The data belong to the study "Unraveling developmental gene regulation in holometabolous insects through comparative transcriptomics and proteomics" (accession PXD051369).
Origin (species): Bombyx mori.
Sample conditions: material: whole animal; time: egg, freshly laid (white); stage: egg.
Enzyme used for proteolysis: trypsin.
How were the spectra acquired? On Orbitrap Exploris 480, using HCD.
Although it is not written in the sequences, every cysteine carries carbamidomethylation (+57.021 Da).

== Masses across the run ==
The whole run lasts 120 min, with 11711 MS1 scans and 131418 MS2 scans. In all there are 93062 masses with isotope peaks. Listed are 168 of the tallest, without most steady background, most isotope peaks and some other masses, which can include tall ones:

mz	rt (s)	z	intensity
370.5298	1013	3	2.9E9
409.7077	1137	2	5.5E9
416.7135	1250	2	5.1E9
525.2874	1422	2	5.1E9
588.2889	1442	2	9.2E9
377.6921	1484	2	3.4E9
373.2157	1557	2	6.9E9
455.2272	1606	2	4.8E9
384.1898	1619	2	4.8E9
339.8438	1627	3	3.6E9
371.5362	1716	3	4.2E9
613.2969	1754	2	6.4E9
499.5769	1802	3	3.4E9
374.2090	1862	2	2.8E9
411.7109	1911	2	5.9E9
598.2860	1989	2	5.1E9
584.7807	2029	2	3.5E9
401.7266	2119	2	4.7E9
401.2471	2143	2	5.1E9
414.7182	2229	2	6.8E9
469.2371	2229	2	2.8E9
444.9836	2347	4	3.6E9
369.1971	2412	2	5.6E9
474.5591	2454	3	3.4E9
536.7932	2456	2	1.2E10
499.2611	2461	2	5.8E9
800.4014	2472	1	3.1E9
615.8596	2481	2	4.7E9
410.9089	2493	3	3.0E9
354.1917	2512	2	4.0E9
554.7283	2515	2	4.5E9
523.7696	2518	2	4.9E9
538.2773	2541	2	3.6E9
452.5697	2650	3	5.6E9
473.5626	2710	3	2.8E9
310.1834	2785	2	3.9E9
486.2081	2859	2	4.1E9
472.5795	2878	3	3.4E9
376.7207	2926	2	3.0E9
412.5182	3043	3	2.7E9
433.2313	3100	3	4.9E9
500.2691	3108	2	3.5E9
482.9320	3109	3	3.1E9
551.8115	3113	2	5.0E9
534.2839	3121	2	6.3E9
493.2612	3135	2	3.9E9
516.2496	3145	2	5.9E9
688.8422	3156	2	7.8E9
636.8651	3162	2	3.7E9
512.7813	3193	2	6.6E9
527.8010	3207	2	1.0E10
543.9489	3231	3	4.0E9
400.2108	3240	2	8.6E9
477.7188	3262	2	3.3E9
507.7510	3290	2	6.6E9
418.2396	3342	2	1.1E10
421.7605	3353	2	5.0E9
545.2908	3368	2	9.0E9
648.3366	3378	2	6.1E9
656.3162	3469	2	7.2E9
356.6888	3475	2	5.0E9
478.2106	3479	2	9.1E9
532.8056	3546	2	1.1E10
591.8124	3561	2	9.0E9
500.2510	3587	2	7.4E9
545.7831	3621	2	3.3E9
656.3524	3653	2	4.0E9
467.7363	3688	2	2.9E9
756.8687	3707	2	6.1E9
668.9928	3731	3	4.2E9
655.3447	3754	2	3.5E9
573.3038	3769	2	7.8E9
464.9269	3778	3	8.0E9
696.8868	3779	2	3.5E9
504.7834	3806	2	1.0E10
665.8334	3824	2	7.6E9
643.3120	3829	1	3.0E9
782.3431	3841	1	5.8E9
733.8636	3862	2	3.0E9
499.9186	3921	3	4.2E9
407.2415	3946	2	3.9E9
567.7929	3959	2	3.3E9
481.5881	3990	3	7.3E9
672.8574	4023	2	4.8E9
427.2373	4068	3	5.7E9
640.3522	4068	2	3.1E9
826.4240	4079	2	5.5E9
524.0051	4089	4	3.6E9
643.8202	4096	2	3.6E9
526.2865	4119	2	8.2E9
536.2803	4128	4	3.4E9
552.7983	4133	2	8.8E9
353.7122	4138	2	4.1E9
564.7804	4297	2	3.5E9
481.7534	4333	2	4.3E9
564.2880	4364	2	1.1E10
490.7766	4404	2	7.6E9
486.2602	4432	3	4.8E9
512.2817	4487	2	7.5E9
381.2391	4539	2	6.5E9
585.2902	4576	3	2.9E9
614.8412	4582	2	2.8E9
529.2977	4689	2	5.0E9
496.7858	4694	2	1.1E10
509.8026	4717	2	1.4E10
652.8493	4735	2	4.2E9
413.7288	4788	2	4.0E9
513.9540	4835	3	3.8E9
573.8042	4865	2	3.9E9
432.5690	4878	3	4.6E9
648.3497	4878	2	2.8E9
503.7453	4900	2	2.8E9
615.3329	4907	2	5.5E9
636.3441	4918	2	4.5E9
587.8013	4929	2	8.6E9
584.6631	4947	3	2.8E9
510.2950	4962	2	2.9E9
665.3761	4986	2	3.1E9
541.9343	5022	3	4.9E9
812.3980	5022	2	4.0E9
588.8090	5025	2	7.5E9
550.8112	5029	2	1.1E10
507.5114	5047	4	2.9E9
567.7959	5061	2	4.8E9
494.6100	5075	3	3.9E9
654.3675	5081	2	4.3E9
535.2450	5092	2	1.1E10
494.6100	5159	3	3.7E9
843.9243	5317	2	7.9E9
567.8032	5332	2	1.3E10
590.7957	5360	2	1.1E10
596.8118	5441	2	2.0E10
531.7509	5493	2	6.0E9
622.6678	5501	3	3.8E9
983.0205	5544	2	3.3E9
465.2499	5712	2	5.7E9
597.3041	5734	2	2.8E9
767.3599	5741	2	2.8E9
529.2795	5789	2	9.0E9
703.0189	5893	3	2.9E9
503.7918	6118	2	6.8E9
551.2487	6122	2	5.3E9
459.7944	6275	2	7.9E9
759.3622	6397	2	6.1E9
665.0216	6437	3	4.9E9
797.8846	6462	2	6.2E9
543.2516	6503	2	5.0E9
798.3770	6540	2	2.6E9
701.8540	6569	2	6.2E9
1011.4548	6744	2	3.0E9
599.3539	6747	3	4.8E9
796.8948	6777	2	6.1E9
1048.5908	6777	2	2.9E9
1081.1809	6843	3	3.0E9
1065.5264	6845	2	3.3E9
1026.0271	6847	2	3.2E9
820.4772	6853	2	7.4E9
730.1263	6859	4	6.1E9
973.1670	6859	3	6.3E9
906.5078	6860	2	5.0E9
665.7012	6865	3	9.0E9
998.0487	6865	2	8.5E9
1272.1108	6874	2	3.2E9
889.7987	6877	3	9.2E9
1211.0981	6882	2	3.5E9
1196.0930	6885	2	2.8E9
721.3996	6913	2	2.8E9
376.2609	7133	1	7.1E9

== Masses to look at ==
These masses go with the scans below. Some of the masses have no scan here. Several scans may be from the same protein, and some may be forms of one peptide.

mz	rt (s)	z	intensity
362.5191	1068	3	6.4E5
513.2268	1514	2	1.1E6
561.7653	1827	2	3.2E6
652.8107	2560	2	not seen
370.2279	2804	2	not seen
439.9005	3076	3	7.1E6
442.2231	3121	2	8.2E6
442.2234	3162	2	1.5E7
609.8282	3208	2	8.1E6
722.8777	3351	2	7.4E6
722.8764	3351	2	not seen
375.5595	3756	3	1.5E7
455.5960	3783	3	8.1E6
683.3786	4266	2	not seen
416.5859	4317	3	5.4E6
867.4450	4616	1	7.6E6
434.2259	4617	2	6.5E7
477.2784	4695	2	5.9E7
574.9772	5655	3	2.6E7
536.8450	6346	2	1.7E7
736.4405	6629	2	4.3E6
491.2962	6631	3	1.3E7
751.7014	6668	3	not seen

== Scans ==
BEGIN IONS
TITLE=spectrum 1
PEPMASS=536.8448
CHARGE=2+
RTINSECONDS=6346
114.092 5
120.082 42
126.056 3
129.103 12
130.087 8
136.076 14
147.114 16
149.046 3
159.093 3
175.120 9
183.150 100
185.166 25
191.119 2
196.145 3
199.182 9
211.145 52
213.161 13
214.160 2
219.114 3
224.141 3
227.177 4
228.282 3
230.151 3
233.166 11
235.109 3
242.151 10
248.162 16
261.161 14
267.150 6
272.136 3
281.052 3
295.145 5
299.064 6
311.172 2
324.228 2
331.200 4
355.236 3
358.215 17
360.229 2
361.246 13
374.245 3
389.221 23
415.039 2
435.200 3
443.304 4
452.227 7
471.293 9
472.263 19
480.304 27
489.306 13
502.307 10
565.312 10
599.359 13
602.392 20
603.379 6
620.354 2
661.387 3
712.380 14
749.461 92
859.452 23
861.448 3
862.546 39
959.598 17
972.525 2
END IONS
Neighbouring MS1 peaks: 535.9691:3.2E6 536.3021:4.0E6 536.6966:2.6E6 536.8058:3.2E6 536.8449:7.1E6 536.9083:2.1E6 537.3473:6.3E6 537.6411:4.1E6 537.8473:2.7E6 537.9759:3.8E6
Putative IDs:
  IPIFIQITK 99%
Peak labels: 147.11 = y1; 248.16 = y2; 361.25 = y3; 489.31 = y4; 602.39 = y5; 749.46 = y6; 862.55 = y7; 959.60 = y8; 480.30 = y8 2+; 211.15 = b2; 324.23 = b3; 129.10 = y1-H2O; 130.09 = y1-NH3; 230.15 = y2-H2O; 471.29 = y4-H2O; 183.15 = a2; 233.17 = internal IF-CO; 242.15 = internal IQ; 261.16 = internal IF; 355.24 = internal IQI; 358.22 = internal PIF; 374.25 = internal IFI; 389.22 = internal FIQ; 502.31 = internal IFIQ; 599.36 = internal PIFIQ; 120.08 = immonium F

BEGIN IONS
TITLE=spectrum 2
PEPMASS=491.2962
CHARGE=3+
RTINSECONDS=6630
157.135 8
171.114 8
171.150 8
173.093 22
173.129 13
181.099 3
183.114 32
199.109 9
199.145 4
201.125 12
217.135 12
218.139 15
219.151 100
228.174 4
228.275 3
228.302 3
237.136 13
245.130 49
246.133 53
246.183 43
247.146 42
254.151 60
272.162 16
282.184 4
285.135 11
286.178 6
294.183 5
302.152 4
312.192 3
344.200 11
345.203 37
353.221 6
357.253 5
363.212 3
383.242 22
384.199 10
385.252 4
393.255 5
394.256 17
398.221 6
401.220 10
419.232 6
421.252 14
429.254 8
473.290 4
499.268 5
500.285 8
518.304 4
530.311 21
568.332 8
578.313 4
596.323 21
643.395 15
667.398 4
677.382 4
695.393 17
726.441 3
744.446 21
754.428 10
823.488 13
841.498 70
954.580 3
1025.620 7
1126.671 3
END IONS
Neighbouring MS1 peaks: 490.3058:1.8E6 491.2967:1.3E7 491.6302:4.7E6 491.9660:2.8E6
Putative IDs:
  FVVTALPTIFHVK 99%
Peak labels: 246.18 = y2; 383.24 = y3; 530.31 = y4; 643.40 = y5; 744.45 = y6; 841.50 = y7; 421.25 = y7 2+; 954.58 = y8; 1025.62 = y9; 1126.67 = y10; 247.15 = b2; 518.30 = b5; 228.17 = y2-H2O; 726.44 = y6-H2O; 823.49 = y7-H2O; 429.25 = b4-H2O; 500.29 = b5-H2O; 219.15 = a2; 171.11 = internal PT-CO; 171.15 = internal VV-CO; 173.09 = internal TA; 173.13 = internal VT-CO; 181.10 = internal PT-H2O; 183.11 = internal VT-H2O; 199.11 = internal PT; 199.15 = internal VV; 201.13 = internal VT; 237.14 = internal HV; 254.15 = internal VTA-H2O; 272.16 = internal VTA; 282.18 = internal ALP; 285.14 = internal FH; 286.18 = internal TAL; 294.18 = internal LPT-H2O; 312.19 = internal LPT; 398.22 = internal IFH; 499.27 = internal TIFH; 596.32 = internal PTIFH; 695.39 = internal PTIFHV

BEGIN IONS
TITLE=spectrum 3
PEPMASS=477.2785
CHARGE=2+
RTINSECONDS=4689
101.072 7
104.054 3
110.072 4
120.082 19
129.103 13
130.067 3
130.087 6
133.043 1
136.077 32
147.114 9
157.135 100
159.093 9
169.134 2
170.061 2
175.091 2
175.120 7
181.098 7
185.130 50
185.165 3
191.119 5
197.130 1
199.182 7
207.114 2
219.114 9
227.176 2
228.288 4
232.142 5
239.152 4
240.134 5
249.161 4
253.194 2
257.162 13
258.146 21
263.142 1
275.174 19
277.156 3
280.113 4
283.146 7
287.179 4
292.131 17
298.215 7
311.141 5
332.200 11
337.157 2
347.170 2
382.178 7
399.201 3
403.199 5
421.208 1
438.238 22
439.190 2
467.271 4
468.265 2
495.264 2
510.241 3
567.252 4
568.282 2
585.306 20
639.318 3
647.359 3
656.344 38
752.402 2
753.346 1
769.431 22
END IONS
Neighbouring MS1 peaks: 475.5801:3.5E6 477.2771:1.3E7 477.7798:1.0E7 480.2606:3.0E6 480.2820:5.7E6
Putative IDs:
  ALIAFYQK 99%
Peak labels: 147.11 = y1; 275.17 = y2; 438.24 = y3; 585.31 = y4; 656.34 = y5; 769.43 = y6; 185.13 = b2; 298.22 = b3; 129.10 = y1-H2O; 130.09 = y1-NH3; 257.16 = y2-H2O; 258.15 = y2-NH3; 421.21 = y3-NH3; 568.28 = y4-NH3; 639.32 = y5-NH3; 752.40 = y6-NH3; 157.14 = a2; 191.12 = internal AF-CO; 199.18 = internal LI-CO; 219.11 = internal AF; 227.18 = internal LI; 283.15 = internal FY-CO; 292.13 = internal YQ; 311.14 = internal FY; 332.20 = internal IAF; 382.18 = internal AFY; 495.26 = internal IAFY; 510.24 = internal AFYQ; 101.07 = immonium Q; 120.08 = immonium F; 136.08 = immonium Y

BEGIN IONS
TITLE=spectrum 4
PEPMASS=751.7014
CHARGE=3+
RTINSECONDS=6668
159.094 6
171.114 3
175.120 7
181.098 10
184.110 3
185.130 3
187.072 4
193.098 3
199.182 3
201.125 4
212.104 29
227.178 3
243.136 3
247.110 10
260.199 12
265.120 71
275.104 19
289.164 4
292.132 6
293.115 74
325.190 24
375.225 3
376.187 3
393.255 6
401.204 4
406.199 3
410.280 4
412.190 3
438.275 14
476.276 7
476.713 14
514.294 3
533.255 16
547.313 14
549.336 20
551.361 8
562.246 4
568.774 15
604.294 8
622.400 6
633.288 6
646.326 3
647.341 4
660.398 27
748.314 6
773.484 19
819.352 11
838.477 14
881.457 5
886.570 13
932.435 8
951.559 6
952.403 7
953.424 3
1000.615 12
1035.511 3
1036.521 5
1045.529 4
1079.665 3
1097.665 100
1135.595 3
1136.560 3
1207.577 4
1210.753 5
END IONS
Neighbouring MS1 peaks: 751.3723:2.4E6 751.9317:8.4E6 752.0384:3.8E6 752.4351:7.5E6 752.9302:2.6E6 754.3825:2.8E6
Putative IDs:
  DHRDEVAELAALLADAGENDK isolated at M+1 99%
Peak labels: 376.19 = y3; 562.25 = y5; 633.29 = y6; 748.31 = y7; 819.35 = y8; 932.44 = y9; 1045.53 = y10; 412.19 = b7 2+; 476.71 = b8 2+; 533.26 = b9 2+; 568.77 = b10 2+; 1207.58 = b11; 604.29 = b11 2+

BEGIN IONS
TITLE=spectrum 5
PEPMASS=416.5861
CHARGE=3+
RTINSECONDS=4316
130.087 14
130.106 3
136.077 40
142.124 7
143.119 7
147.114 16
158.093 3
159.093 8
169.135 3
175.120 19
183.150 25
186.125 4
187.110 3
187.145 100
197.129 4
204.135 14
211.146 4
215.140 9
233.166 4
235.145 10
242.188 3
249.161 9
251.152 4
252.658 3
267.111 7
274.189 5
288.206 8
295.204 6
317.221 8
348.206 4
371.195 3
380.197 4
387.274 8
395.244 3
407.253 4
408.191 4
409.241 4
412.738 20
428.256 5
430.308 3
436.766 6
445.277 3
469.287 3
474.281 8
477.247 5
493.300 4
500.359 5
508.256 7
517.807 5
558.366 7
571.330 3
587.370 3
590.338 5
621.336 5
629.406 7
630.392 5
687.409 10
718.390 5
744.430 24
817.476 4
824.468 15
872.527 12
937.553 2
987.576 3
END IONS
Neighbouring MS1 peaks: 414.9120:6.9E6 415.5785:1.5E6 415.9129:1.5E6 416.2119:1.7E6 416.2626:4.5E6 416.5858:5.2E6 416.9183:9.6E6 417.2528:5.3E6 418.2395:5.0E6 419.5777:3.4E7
Putative IDs:
  VYLKDEILVR 99%
Peak labels: 175.12 = y1; 274.19 = y2; 387.27 = y3; 500.36 = y4; 629.41 = y5; 744.43 = y6; 872.53 = y7; 436.77 = y7 2+; 158.09 = y1-NH3; 428.26 = y7-NH3 2+; 235.15 = a2; 136.08 = immonium Y

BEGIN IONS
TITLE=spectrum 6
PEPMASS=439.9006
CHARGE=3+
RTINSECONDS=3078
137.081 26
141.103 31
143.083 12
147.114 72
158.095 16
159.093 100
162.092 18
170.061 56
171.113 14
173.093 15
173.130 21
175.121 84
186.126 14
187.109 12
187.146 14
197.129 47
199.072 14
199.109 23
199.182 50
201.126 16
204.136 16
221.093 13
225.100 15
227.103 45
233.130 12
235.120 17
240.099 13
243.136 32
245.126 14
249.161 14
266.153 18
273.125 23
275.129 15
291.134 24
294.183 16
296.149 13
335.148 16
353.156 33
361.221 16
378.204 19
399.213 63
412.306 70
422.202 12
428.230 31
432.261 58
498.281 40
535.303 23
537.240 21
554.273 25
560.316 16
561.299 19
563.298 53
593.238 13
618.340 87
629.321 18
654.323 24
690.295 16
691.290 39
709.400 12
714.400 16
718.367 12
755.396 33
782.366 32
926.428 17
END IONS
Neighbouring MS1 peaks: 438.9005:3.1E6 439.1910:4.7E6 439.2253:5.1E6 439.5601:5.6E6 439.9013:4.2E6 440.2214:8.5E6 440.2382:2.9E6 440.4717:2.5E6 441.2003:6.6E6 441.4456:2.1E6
Putative IDs:
  HGGTPLHWAVSR 99%
Peak labels: 175.12 = y1; 361.22 = y3; 432.26 = y4; 618.34 = y5; 755.40 = y6; 378.20 = y6 2+; 353.16 = b4; 563.30 = b6; 158.10 = y1-NH3; 245.13 = y2-NH3; 335.15 = b4-H2O; 535.30 = a6; 159.09 = immonium W

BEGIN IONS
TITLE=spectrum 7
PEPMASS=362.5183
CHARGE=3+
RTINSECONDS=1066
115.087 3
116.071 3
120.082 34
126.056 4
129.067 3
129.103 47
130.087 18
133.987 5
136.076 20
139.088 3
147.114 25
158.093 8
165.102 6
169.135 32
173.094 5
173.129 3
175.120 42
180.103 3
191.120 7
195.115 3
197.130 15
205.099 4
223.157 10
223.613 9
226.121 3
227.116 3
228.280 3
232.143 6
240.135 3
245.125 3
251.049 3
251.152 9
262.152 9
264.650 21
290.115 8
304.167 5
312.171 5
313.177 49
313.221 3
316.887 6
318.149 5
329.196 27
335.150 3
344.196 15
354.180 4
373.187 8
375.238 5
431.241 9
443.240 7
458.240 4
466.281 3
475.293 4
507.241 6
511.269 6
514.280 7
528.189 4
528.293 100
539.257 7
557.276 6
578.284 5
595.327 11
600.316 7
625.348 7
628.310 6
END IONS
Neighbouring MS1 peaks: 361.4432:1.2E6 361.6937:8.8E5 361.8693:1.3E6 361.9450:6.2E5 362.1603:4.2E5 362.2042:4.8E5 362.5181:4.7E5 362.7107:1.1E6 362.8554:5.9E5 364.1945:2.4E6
Putative IDs:
  SREPSAEPGR 90%
Peak labels: 175.12 = y1; 232.14 = y2; 329.20 = y3; 165.10 = y3 2+; 458.24 = y4; 373.19 = b3; 557.28 = b5; 628.31 = b6; 158.09 = y1-NH3; 312.17 = y3-NH3; 511.27 = y5-H2O; 227.12 = b2-NH3; 539.26 = b5-H2O; 600.32 = a6

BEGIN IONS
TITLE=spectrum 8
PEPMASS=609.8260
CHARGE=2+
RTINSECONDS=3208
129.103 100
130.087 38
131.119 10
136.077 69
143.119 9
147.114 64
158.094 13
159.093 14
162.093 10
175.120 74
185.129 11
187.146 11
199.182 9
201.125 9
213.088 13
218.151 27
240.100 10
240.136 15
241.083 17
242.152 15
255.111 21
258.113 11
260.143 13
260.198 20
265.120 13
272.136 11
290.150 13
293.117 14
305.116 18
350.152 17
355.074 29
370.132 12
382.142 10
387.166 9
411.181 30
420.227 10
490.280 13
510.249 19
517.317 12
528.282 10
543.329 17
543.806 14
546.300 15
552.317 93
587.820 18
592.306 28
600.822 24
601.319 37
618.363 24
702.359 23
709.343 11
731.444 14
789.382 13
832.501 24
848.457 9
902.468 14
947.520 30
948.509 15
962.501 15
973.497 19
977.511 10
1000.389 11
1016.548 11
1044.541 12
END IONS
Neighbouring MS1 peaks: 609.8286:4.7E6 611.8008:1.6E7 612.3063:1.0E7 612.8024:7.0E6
Putative IDs:
  DRDTLTSLAAR 99%
Peak labels: 175.12 = y1; 517.32 = y5; 618.36 = y6; 731.44 = y7; 832.50 = y8; 947.52 = y9; 552.32 = y10 2+; 272.14 = b2; 387.17 = b3; 702.36 = b6; 789.38 = b7; 902.47 = b8; 973.50 = b9; 1044.54 = b10; 158.09 = y1-NH3; 543.81 = y10-NH3 2+; 255.11 = b2-NH3; 1016.55 = a10; 600.82 = precursor-H2O 2+; 601.32 = precursor-NH3 2+

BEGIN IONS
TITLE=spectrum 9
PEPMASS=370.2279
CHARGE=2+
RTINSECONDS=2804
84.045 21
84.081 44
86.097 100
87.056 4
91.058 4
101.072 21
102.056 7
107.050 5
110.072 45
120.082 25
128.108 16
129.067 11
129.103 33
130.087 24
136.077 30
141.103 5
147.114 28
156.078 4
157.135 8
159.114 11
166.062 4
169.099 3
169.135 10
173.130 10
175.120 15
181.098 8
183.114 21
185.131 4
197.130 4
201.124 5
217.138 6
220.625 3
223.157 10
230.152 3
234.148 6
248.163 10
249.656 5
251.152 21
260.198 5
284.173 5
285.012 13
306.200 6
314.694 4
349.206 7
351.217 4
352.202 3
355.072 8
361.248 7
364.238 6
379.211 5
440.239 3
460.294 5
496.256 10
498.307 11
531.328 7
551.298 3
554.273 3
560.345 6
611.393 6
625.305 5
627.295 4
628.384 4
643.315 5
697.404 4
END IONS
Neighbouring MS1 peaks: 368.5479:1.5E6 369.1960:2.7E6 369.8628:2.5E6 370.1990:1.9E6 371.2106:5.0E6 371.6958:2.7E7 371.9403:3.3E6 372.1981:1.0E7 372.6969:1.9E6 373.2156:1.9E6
Putative IDs:
  GAHIITK 35%
  GAIHITK 5%
The order of two neighbouring residues is in doubt.
Peak labels (first sequence): 147.11 = y1; 248.16 = y2; 361.25 = y3; 611.39 = y5; 306.20 = y5 2+; 129.07 = b2; 379.21 = b4; 129.10 = y1-H2O; 130.09 = y1-NH3; 230.15 = y2-H2O; 101.07 = a2; 351.22 = a4; 364.24 = internal HII; 84.08 = immonium K-NH3; 86.10 = immonium L/I; 110.07 = immonium H

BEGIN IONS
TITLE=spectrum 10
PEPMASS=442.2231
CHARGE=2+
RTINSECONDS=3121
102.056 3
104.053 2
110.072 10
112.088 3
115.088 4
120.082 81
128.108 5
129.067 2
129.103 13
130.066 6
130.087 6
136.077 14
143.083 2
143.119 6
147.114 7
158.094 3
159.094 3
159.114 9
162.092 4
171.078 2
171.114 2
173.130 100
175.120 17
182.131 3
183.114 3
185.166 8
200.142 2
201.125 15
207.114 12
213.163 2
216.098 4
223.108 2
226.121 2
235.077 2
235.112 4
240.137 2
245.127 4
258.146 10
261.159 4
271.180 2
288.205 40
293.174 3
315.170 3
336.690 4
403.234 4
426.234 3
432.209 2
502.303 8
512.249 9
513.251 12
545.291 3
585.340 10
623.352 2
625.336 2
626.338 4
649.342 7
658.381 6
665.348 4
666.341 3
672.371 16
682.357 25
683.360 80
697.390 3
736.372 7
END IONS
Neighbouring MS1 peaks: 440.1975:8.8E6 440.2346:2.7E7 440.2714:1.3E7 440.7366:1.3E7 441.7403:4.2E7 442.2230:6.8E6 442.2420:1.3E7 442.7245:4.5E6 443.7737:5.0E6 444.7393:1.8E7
Putative IDs:
  FSM[Oxidation]VDIR 99%
Peak labels: 175.12 = y1; 288.21 = y2; 403.23 = y3; 502.30 = y4; 649.34 = y5; 736.37 = y6; 235.11 = b2; 158.09 = y1-NH3; 271.18 = y2-NH3; 585.34 = y5-CH4SO; 672.37 = y6-CH4SO; 207.11 = a2; 104.05 = immonium M; 112.09 = immonium R-NH3; 120.08 = immonium F
Likely also present: SIGLSYSR (2+, m/z 441.74): 201.13 = b2; 258.15 = b3; 512.25 = y4; 625.34 = y5; 682.36 = y6

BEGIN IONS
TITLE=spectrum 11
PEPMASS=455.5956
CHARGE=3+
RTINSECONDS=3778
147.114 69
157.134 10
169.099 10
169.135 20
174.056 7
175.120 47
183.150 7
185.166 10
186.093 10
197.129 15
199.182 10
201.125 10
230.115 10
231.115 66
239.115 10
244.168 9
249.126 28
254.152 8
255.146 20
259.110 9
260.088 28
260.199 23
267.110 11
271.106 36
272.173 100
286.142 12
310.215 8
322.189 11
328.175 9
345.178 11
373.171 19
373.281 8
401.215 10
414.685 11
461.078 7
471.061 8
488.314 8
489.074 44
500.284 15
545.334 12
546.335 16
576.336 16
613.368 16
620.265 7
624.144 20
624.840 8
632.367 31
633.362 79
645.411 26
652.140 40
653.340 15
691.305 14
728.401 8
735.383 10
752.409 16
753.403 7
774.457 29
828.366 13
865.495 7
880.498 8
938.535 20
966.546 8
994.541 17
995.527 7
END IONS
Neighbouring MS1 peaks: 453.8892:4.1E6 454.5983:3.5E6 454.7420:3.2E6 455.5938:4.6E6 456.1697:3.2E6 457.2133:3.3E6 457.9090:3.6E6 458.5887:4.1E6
Putative IDs:
  VNGRPLDLVEPR 99%
Peak labels: 175.12 = y1; 272.17 = y2; 401.22 = y3; 500.28 = y4; 613.37 = y5; 728.40 = y6; 938.54 = y8; 576.34 = y10 2+; 633.36 = y11 2+; 752.41 = b7; 865.50 = b8; 255.15 = y2-NH3; 624.84 = y11-NH3 2+; 735.38 = b7-NH3; 328.18 = internal NGR

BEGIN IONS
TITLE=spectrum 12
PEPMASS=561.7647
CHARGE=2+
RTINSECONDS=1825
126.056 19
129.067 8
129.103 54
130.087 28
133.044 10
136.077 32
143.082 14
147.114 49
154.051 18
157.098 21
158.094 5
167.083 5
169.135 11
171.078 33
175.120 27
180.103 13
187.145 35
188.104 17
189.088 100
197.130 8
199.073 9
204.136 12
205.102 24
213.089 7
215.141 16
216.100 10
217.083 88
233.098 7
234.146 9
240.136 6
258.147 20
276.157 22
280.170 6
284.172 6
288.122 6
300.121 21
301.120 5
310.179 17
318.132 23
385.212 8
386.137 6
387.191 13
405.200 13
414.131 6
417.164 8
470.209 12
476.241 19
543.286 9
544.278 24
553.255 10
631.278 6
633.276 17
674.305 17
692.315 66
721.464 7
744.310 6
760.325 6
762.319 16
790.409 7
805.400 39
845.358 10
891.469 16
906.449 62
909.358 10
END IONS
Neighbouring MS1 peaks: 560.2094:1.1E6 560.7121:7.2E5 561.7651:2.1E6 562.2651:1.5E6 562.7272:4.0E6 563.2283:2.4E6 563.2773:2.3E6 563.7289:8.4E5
Putative IDs:
  SETLESAEEK 99%
Peak labels: 147.11 = y1; 276.16 = y2; 405.20 = y3; 476.24 = y4; 692.32 = y6; 805.40 = y7; 906.45 = y8; 217.08 = b2; 318.13 = b3; 129.10 = y1-H2O; 130.09 = y1-NH3; 258.15 = y2-H2O; 387.19 = y3-H2O; 674.31 = y6-H2O; 199.07 = b2-H2O; 300.12 = b3-H2O; 189.09 = a2; 553.26 = precursor-NH3 2+; 187.15 = internal TL-CO; 197.13 = internal TL-H2O; 215.14 = internal TL; 288.12 = internal ESA; 417.16 = internal ESAE

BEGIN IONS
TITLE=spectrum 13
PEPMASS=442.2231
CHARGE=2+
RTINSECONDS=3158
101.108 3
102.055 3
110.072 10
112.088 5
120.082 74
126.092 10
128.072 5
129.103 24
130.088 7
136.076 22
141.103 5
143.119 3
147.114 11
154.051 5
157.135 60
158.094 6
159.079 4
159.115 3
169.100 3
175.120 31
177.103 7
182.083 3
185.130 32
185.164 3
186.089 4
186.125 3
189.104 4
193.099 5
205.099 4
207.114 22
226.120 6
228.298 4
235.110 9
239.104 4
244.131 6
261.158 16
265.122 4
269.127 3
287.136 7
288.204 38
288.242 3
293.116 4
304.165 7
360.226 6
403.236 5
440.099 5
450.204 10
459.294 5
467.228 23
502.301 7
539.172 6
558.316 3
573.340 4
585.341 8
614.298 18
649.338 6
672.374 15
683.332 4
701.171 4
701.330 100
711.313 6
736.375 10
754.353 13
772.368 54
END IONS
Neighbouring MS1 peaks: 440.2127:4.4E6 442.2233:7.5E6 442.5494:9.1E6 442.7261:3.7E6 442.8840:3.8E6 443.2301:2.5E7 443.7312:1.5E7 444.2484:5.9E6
The same precursor as scan 10. The peaks in common include that scan's b2, y1, y2, y3, y4, y5 and y6.
Putative IDs:
  FSM[Oxidation]VDIR 99%
Peak labels: 175.12 = y1; 288.20 = y2; 403.24 = y3; 502.30 = y4; 649.34 = y5; 736.38 = y6; 235.11 = b2; 158.09 = y1-NH3; 585.34 = y5-CH4SO; 672.37 = y6-CH4SO; 207.11 = a2; 112.09 = immonium R-NH3; 120.08 = immonium F

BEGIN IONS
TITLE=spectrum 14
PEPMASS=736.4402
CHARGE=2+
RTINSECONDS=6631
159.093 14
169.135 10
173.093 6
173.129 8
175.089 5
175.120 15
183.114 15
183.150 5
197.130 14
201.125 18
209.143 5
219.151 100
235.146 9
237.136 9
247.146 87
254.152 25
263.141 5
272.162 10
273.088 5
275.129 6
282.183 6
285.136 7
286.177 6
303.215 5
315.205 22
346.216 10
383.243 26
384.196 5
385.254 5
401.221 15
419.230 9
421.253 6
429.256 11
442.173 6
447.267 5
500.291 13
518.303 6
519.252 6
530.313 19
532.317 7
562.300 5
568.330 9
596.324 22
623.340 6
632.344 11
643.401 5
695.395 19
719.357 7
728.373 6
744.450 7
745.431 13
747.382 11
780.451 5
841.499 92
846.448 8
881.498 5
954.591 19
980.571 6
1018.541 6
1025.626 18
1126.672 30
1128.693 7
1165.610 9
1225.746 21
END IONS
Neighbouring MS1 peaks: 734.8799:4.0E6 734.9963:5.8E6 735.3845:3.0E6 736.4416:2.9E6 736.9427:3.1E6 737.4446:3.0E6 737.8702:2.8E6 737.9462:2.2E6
The same neutral mass as scan 2, in a different charge state and at about the same time. Recurring here: that scan's y4, y5, y6, y7, y7 2+, y8, y9 and y10.
Putative IDs:
  FVVTALPTIFHVK 99%
Peak labels: 383.24 = y3; 530.31 = y4; 643.40 = y5; 744.45 = y6; 841.50 = y7; 421.25 = y7 2+; 954.59 = y8; 1025.63 = y9; 1126.67 = y10; 1225.75 = y11; 247.15 = b2; 346.22 = b3; 447.27 = b4; 518.30 = b5; 429.26 = b4-H2O; 500.29 = b5-H2O; 219.15 = a2; 173.09 = internal TA; 173.13 = internal VT-CO; 183.11 = internal VT-H2O; 201.13 = internal VT; 209.14 = internal HV-CO; 237.14 = internal HV; 254.15 = internal VTA-H2O; 272.16 = internal VTA; 282.18 = internal ALP; 285.14 = internal FH; 286.18 = internal TAL; 596.32 = internal PTIFH; 695.40 = internal PTIFHV

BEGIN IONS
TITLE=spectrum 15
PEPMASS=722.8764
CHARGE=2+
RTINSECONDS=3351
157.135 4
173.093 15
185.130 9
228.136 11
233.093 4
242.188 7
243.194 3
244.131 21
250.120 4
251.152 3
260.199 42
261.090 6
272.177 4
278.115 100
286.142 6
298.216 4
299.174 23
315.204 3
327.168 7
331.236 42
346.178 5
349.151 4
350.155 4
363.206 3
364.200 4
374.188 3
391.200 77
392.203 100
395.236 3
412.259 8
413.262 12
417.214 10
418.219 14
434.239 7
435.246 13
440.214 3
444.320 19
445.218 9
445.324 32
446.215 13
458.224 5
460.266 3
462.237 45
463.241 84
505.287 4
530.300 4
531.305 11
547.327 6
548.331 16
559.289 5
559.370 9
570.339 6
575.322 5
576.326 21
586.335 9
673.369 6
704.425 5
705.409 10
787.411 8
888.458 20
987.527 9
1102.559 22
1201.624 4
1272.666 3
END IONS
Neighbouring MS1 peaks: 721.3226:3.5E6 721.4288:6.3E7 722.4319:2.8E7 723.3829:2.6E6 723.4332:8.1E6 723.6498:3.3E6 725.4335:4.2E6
Putative IDs:
  TAAVDVTNSPGLSGR 90%
Peak labels: 586.34 = y6; 673.37 = y7; 787.41 = y8; 888.46 = y9; 987.53 = y10; 1102.56 = y11; 1201.62 = y12; 1272.67 = y13; 173.09 = b2; 244.13 = b3; 458.22 = b5; 440.21 = b5-H2O

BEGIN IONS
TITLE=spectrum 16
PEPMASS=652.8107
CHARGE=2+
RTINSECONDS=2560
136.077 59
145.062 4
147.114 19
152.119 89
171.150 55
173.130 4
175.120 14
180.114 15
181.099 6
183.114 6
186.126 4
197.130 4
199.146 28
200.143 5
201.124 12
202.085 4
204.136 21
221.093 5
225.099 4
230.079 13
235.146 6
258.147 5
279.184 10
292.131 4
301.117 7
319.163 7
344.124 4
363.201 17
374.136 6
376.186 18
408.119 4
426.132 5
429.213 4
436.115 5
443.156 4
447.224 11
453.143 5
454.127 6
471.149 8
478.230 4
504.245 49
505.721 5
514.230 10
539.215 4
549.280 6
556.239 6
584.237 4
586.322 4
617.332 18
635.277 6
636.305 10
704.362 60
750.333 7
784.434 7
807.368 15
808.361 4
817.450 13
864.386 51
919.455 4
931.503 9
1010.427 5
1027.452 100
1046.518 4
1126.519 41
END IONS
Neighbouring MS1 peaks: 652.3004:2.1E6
Putative IDs:
  GSNDNISIGAGDGK 99%
Peak labels: 147.11 = y1; 204.14 = y2; 319.16 = y3; 376.19 = y4; 447.22 = y5; 504.25 = y6; 617.33 = y7; 704.36 = y8; 817.45 = y9; 931.50 = y10; 1046.52 = y11; 145.06 = b2; 374.14 = b4; 186.13 = y2-H2O; 429.21 = y5-H2O; 471.15 = b5-NH3; 584.24 = b6-NH3; 230.08 = internal GDG; 258.15 = internal SIG; 301.12 = internal GAGD; 344.12 = internal NDN

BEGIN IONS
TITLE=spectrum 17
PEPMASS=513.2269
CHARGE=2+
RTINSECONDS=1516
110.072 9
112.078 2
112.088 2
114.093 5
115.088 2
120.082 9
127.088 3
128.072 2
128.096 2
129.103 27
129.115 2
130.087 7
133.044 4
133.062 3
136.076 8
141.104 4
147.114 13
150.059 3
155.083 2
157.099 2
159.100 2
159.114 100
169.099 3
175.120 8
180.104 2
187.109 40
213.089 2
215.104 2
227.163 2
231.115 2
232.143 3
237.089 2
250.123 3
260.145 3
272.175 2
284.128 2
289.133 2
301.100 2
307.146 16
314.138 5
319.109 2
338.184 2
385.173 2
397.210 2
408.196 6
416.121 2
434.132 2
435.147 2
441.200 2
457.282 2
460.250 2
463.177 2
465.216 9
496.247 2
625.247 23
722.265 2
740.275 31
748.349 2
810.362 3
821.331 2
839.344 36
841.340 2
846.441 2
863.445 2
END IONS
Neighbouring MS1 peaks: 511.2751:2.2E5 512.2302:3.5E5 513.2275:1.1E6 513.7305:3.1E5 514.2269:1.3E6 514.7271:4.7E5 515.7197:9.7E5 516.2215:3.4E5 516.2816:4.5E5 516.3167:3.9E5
Putative IDs:
  SVVDCGTCK 99%
Peak labels: 147.11 = y1; 307.15 = y2; 408.20 = y3; 465.22 = y4; 625.25 = y5; 740.28 = y6; 839.34 = y7; 187.11 = b2; 129.10 = y1-H2O; 130.09 = y1-NH3; 289.13 = y2-H2O; 722.27 = y6-H2O; 821.33 = y7-H2O; 169.10 = b2-H2O; 159.11 = a2; 215.10 = internal VD; 301.10 = internal CGT-H2O; 319.11 = internal CGT; 133.04 = immonium C(cam)

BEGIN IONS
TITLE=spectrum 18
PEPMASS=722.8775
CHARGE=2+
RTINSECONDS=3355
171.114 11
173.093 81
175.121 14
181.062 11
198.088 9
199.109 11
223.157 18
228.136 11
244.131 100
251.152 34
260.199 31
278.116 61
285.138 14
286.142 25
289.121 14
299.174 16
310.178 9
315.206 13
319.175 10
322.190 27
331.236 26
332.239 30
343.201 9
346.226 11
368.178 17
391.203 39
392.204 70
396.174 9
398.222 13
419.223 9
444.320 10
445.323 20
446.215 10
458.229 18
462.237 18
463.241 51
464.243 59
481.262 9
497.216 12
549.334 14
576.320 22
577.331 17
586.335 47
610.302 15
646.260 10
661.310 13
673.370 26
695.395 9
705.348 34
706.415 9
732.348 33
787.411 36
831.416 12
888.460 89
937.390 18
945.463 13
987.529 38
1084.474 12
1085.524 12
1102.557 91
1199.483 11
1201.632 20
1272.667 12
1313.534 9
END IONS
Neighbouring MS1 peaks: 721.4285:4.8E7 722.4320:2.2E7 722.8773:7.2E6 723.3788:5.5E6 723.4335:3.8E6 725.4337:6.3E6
The same precursor as scan 15 and at about the same time. Recurring here: that scan's y6, y7, y8, y9, y10, y11, y12 and y13.
Putative IDs:
  TAAVDVTNSPGLSGR 99%
Peak labels: 175.12 = y1; 319.18 = y3; 586.34 = y6; 673.37 = y7; 787.41 = y8; 888.46 = y9; 987.53 = y10; 1102.56 = y11; 1201.63 = y12; 1272.67 = y13; 173.09 = b2; 244.13 = b3; 343.20 = b4; 458.23 = b5; 1085.52 = y11-NH3; 315.21 = a4; 286.14 = internal AVD

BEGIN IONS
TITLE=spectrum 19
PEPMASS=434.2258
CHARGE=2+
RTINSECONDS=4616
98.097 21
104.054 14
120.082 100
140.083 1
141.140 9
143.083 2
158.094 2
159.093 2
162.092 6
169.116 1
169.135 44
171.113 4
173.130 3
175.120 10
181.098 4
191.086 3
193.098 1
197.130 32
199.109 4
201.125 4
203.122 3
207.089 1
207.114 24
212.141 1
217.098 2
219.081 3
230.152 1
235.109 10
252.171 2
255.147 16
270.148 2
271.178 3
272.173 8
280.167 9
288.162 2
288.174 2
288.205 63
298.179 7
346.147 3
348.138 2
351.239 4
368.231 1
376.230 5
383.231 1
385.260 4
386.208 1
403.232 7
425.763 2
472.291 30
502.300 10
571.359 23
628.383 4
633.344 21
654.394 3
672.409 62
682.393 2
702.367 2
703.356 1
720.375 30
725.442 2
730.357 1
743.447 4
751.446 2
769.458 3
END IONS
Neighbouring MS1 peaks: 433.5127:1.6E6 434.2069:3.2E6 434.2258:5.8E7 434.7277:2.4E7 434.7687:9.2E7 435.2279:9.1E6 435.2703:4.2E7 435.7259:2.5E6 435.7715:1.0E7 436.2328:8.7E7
Relative to scan 10, the neutral mass is about 15.99 Da lighter. Recurring here: scan 10's b2, y1, y2, y3 and y4. Shifted by that mass: scan 10's y5 to 633.34, y6 to 720.38.
Putative IDs:
  FSMVDIR 99%
Peak labels: 175.12 = y1; 288.21 = y2; 403.23 = y3; 502.30 = y4; 633.34 = y5; 720.38 = y6; 235.11 = b2; 158.09 = y1-NH3; 271.18 = y2-NH3; 386.21 = y3-NH3; 702.37 = y6-H2O; 217.10 = b2-H2O; 348.14 = b3-H2O; 207.11 = a2; 191.09 = internal SM-CO; 219.08 = internal SM; 346.15 = internal MVD; 104.05 = immonium M; 120.08 = immonium F

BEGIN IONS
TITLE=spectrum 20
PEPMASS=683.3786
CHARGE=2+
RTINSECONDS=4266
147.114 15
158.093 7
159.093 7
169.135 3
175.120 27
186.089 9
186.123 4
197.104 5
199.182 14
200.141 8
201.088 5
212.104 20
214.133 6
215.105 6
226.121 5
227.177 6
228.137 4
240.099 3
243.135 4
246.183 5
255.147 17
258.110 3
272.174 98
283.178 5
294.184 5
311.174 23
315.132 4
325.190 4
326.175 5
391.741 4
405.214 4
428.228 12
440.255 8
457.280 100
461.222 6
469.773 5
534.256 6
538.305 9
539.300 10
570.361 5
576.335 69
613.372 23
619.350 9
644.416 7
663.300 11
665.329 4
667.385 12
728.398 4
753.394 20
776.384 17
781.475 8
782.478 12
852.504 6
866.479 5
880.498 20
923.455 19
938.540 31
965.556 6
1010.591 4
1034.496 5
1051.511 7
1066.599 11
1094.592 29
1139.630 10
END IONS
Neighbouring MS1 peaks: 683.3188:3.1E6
Compared with scan 11, the neutral mass is about 0.98 Da heavier. Shared peaks include scan 11's y1, y2, y5, y6, y8 and y10 2+. Shifted by that mass: that scan's b7 to 753.39, b8 to 866.48.
Putative IDs:
  VN[Deamidated]GRPLDLVEPR 99%
Peak labels: 175.12 = y1; 272.17 = y2; 613.37 = y5; 728.40 = y6; 938.54 = y8; 469.77 = y8 2+; 576.34 = y10 2+; 215.11 = b2; 428.23 = b4; 753.39 = b7; 866.48 = b8; 965.56 = b9; 1094.59 = b10; 158.09 = y1-NH3; 255.15 = y2-NH3; 311.17 = b6-NH3 2+; 1066.60 = a10; 214.13 = internal GR; 326.18 = internal PLD

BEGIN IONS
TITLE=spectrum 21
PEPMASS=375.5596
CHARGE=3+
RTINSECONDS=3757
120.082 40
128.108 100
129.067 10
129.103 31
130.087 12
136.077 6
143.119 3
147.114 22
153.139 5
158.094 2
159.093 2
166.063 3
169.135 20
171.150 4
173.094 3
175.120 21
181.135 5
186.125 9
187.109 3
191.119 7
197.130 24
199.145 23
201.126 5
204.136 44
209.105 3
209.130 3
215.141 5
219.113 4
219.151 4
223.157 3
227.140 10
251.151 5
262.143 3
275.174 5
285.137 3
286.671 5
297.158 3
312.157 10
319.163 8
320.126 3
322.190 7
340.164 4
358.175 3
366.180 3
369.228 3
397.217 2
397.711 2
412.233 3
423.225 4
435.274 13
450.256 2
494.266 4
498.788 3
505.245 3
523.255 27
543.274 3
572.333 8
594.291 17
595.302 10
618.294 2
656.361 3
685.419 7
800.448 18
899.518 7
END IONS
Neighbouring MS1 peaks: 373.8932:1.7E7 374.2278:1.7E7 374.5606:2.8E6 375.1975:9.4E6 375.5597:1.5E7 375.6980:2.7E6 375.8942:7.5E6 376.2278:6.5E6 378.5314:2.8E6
Putative IDs:
  KPVDLHIFR 99%
Peak labels: 175.12 = y1; 322.19 = y2; 435.27 = y3; 572.33 = y4; 286.67 = y4 2+; 685.42 = y5; 800.45 = y6; 899.52 = y7; 498.79 = y8 2+; 158.09 = y1-NH3; 209.13 = b2-NH3; 423.23 = b4-NH3; 312.16 = internal PVD; 366.18 = internal DLH; 120.08 = immonium F

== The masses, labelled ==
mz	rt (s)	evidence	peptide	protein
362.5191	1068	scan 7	SREPSAEPGR	TNFR-Cys domain-containing protein (A0A8R2C6Q8)
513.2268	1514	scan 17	SVVDCGTCK	TNFR-Cys domain-containing protein (A0A8R2C6Q8)
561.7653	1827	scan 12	SETLESAEEK	phospholipase A2 (A0A8R1WNI2)
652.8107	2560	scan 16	GSNDNISIGAGDGK	Oxidation resistance protein 1 (A0A8R2R4I4)
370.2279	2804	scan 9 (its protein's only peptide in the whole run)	GAHIITK (only a guess)	CHHC U11-48K-type domain-containing protein (A0A8R1WGS4), if the peptide is right (rests on one peptide)
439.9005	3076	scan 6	HGGTPLHWAVSR	phospholipase A2 (A0A8R1WNI2)
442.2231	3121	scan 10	FSM[Oxidation]VDIR	RpS16
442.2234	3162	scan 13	FSM[Oxidation]VDIR	RpS16
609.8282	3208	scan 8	DRDTLTSLAAR	Oxidation resistance protein 1 (A0A8R2R4I4)
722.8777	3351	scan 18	TAAVDVTNSPGLSGR	Thioredoxin domain-containing protein (A0A8R2C4S1)
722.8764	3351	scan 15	TAAVDVTNSPGLSGR	Thioredoxin domain-containing protein (A0A8R2C4S1)
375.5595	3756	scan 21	KPVDLHIFR	phospholipase A2 (A0A8R1WNI2)
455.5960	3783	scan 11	VNGRPLDLVEPR	RpS16
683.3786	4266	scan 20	VN[Deamidated]GRPLDLVEPR	RpS16
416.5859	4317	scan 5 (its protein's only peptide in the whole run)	VYLKDEILVR	acid phosphatase (A0A8R2AIT3) (rests on one peptide)
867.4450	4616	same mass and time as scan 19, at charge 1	FSMVDIR	RpS16
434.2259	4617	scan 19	FSMVDIR	RpS16
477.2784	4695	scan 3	ALIAFYQK	RpS16
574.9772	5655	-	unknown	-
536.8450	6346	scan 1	IPIFIQITK	phospholipase A2 (A0A8R1WNI2)
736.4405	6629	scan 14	FVVTALPTIFHVK	Thioredoxin domain-containing protein (A0A8R2C4S1)
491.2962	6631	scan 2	FVVTALPTIFHVK	Thioredoxin domain-containing protein (A0A8R2C4S1)
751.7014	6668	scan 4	DHRDEVAELAALLADAGENDK isolated at M+1	phospholipase A2 (A0A8R1WNI2)

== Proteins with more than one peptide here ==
- Scans 1, 4, 6, 12 and 21: 5 peptides of phospholipase A2 (A0A8R1WNI2). These scans cover residues 79-88, 96-104, 282-293, 578-586 and 788-808 of its 808 residues.
- Scans 2, 14, 15 and 18: 2 peptides of Thioredoxin domain-containing protein (A0A8R2C4S1). These scans cover residues 83-110 of its 306 residues.
- Scans 3, 10, 11, 13, 19 and 20: 3 peptides of Small ribosomal subunit protein uS9 (RpS16, Q5UAM6). These scans cover residues 39-50, 68-74 and 96-103 of its 151 residues.
- Scans 7 and 17: 2 peptides of TNFR-Cys domain-containing protein (A0A8R2C6Q8). These scans cover residues 67-75 and 323-332 of its 353 residues.
- Scans 8 and 16: 2 peptides of Oxidation resistance protein 1 (100271726, A0A8R2R4I4). These scans cover residues 261-271 and 1178-1191 of its 1233 residues.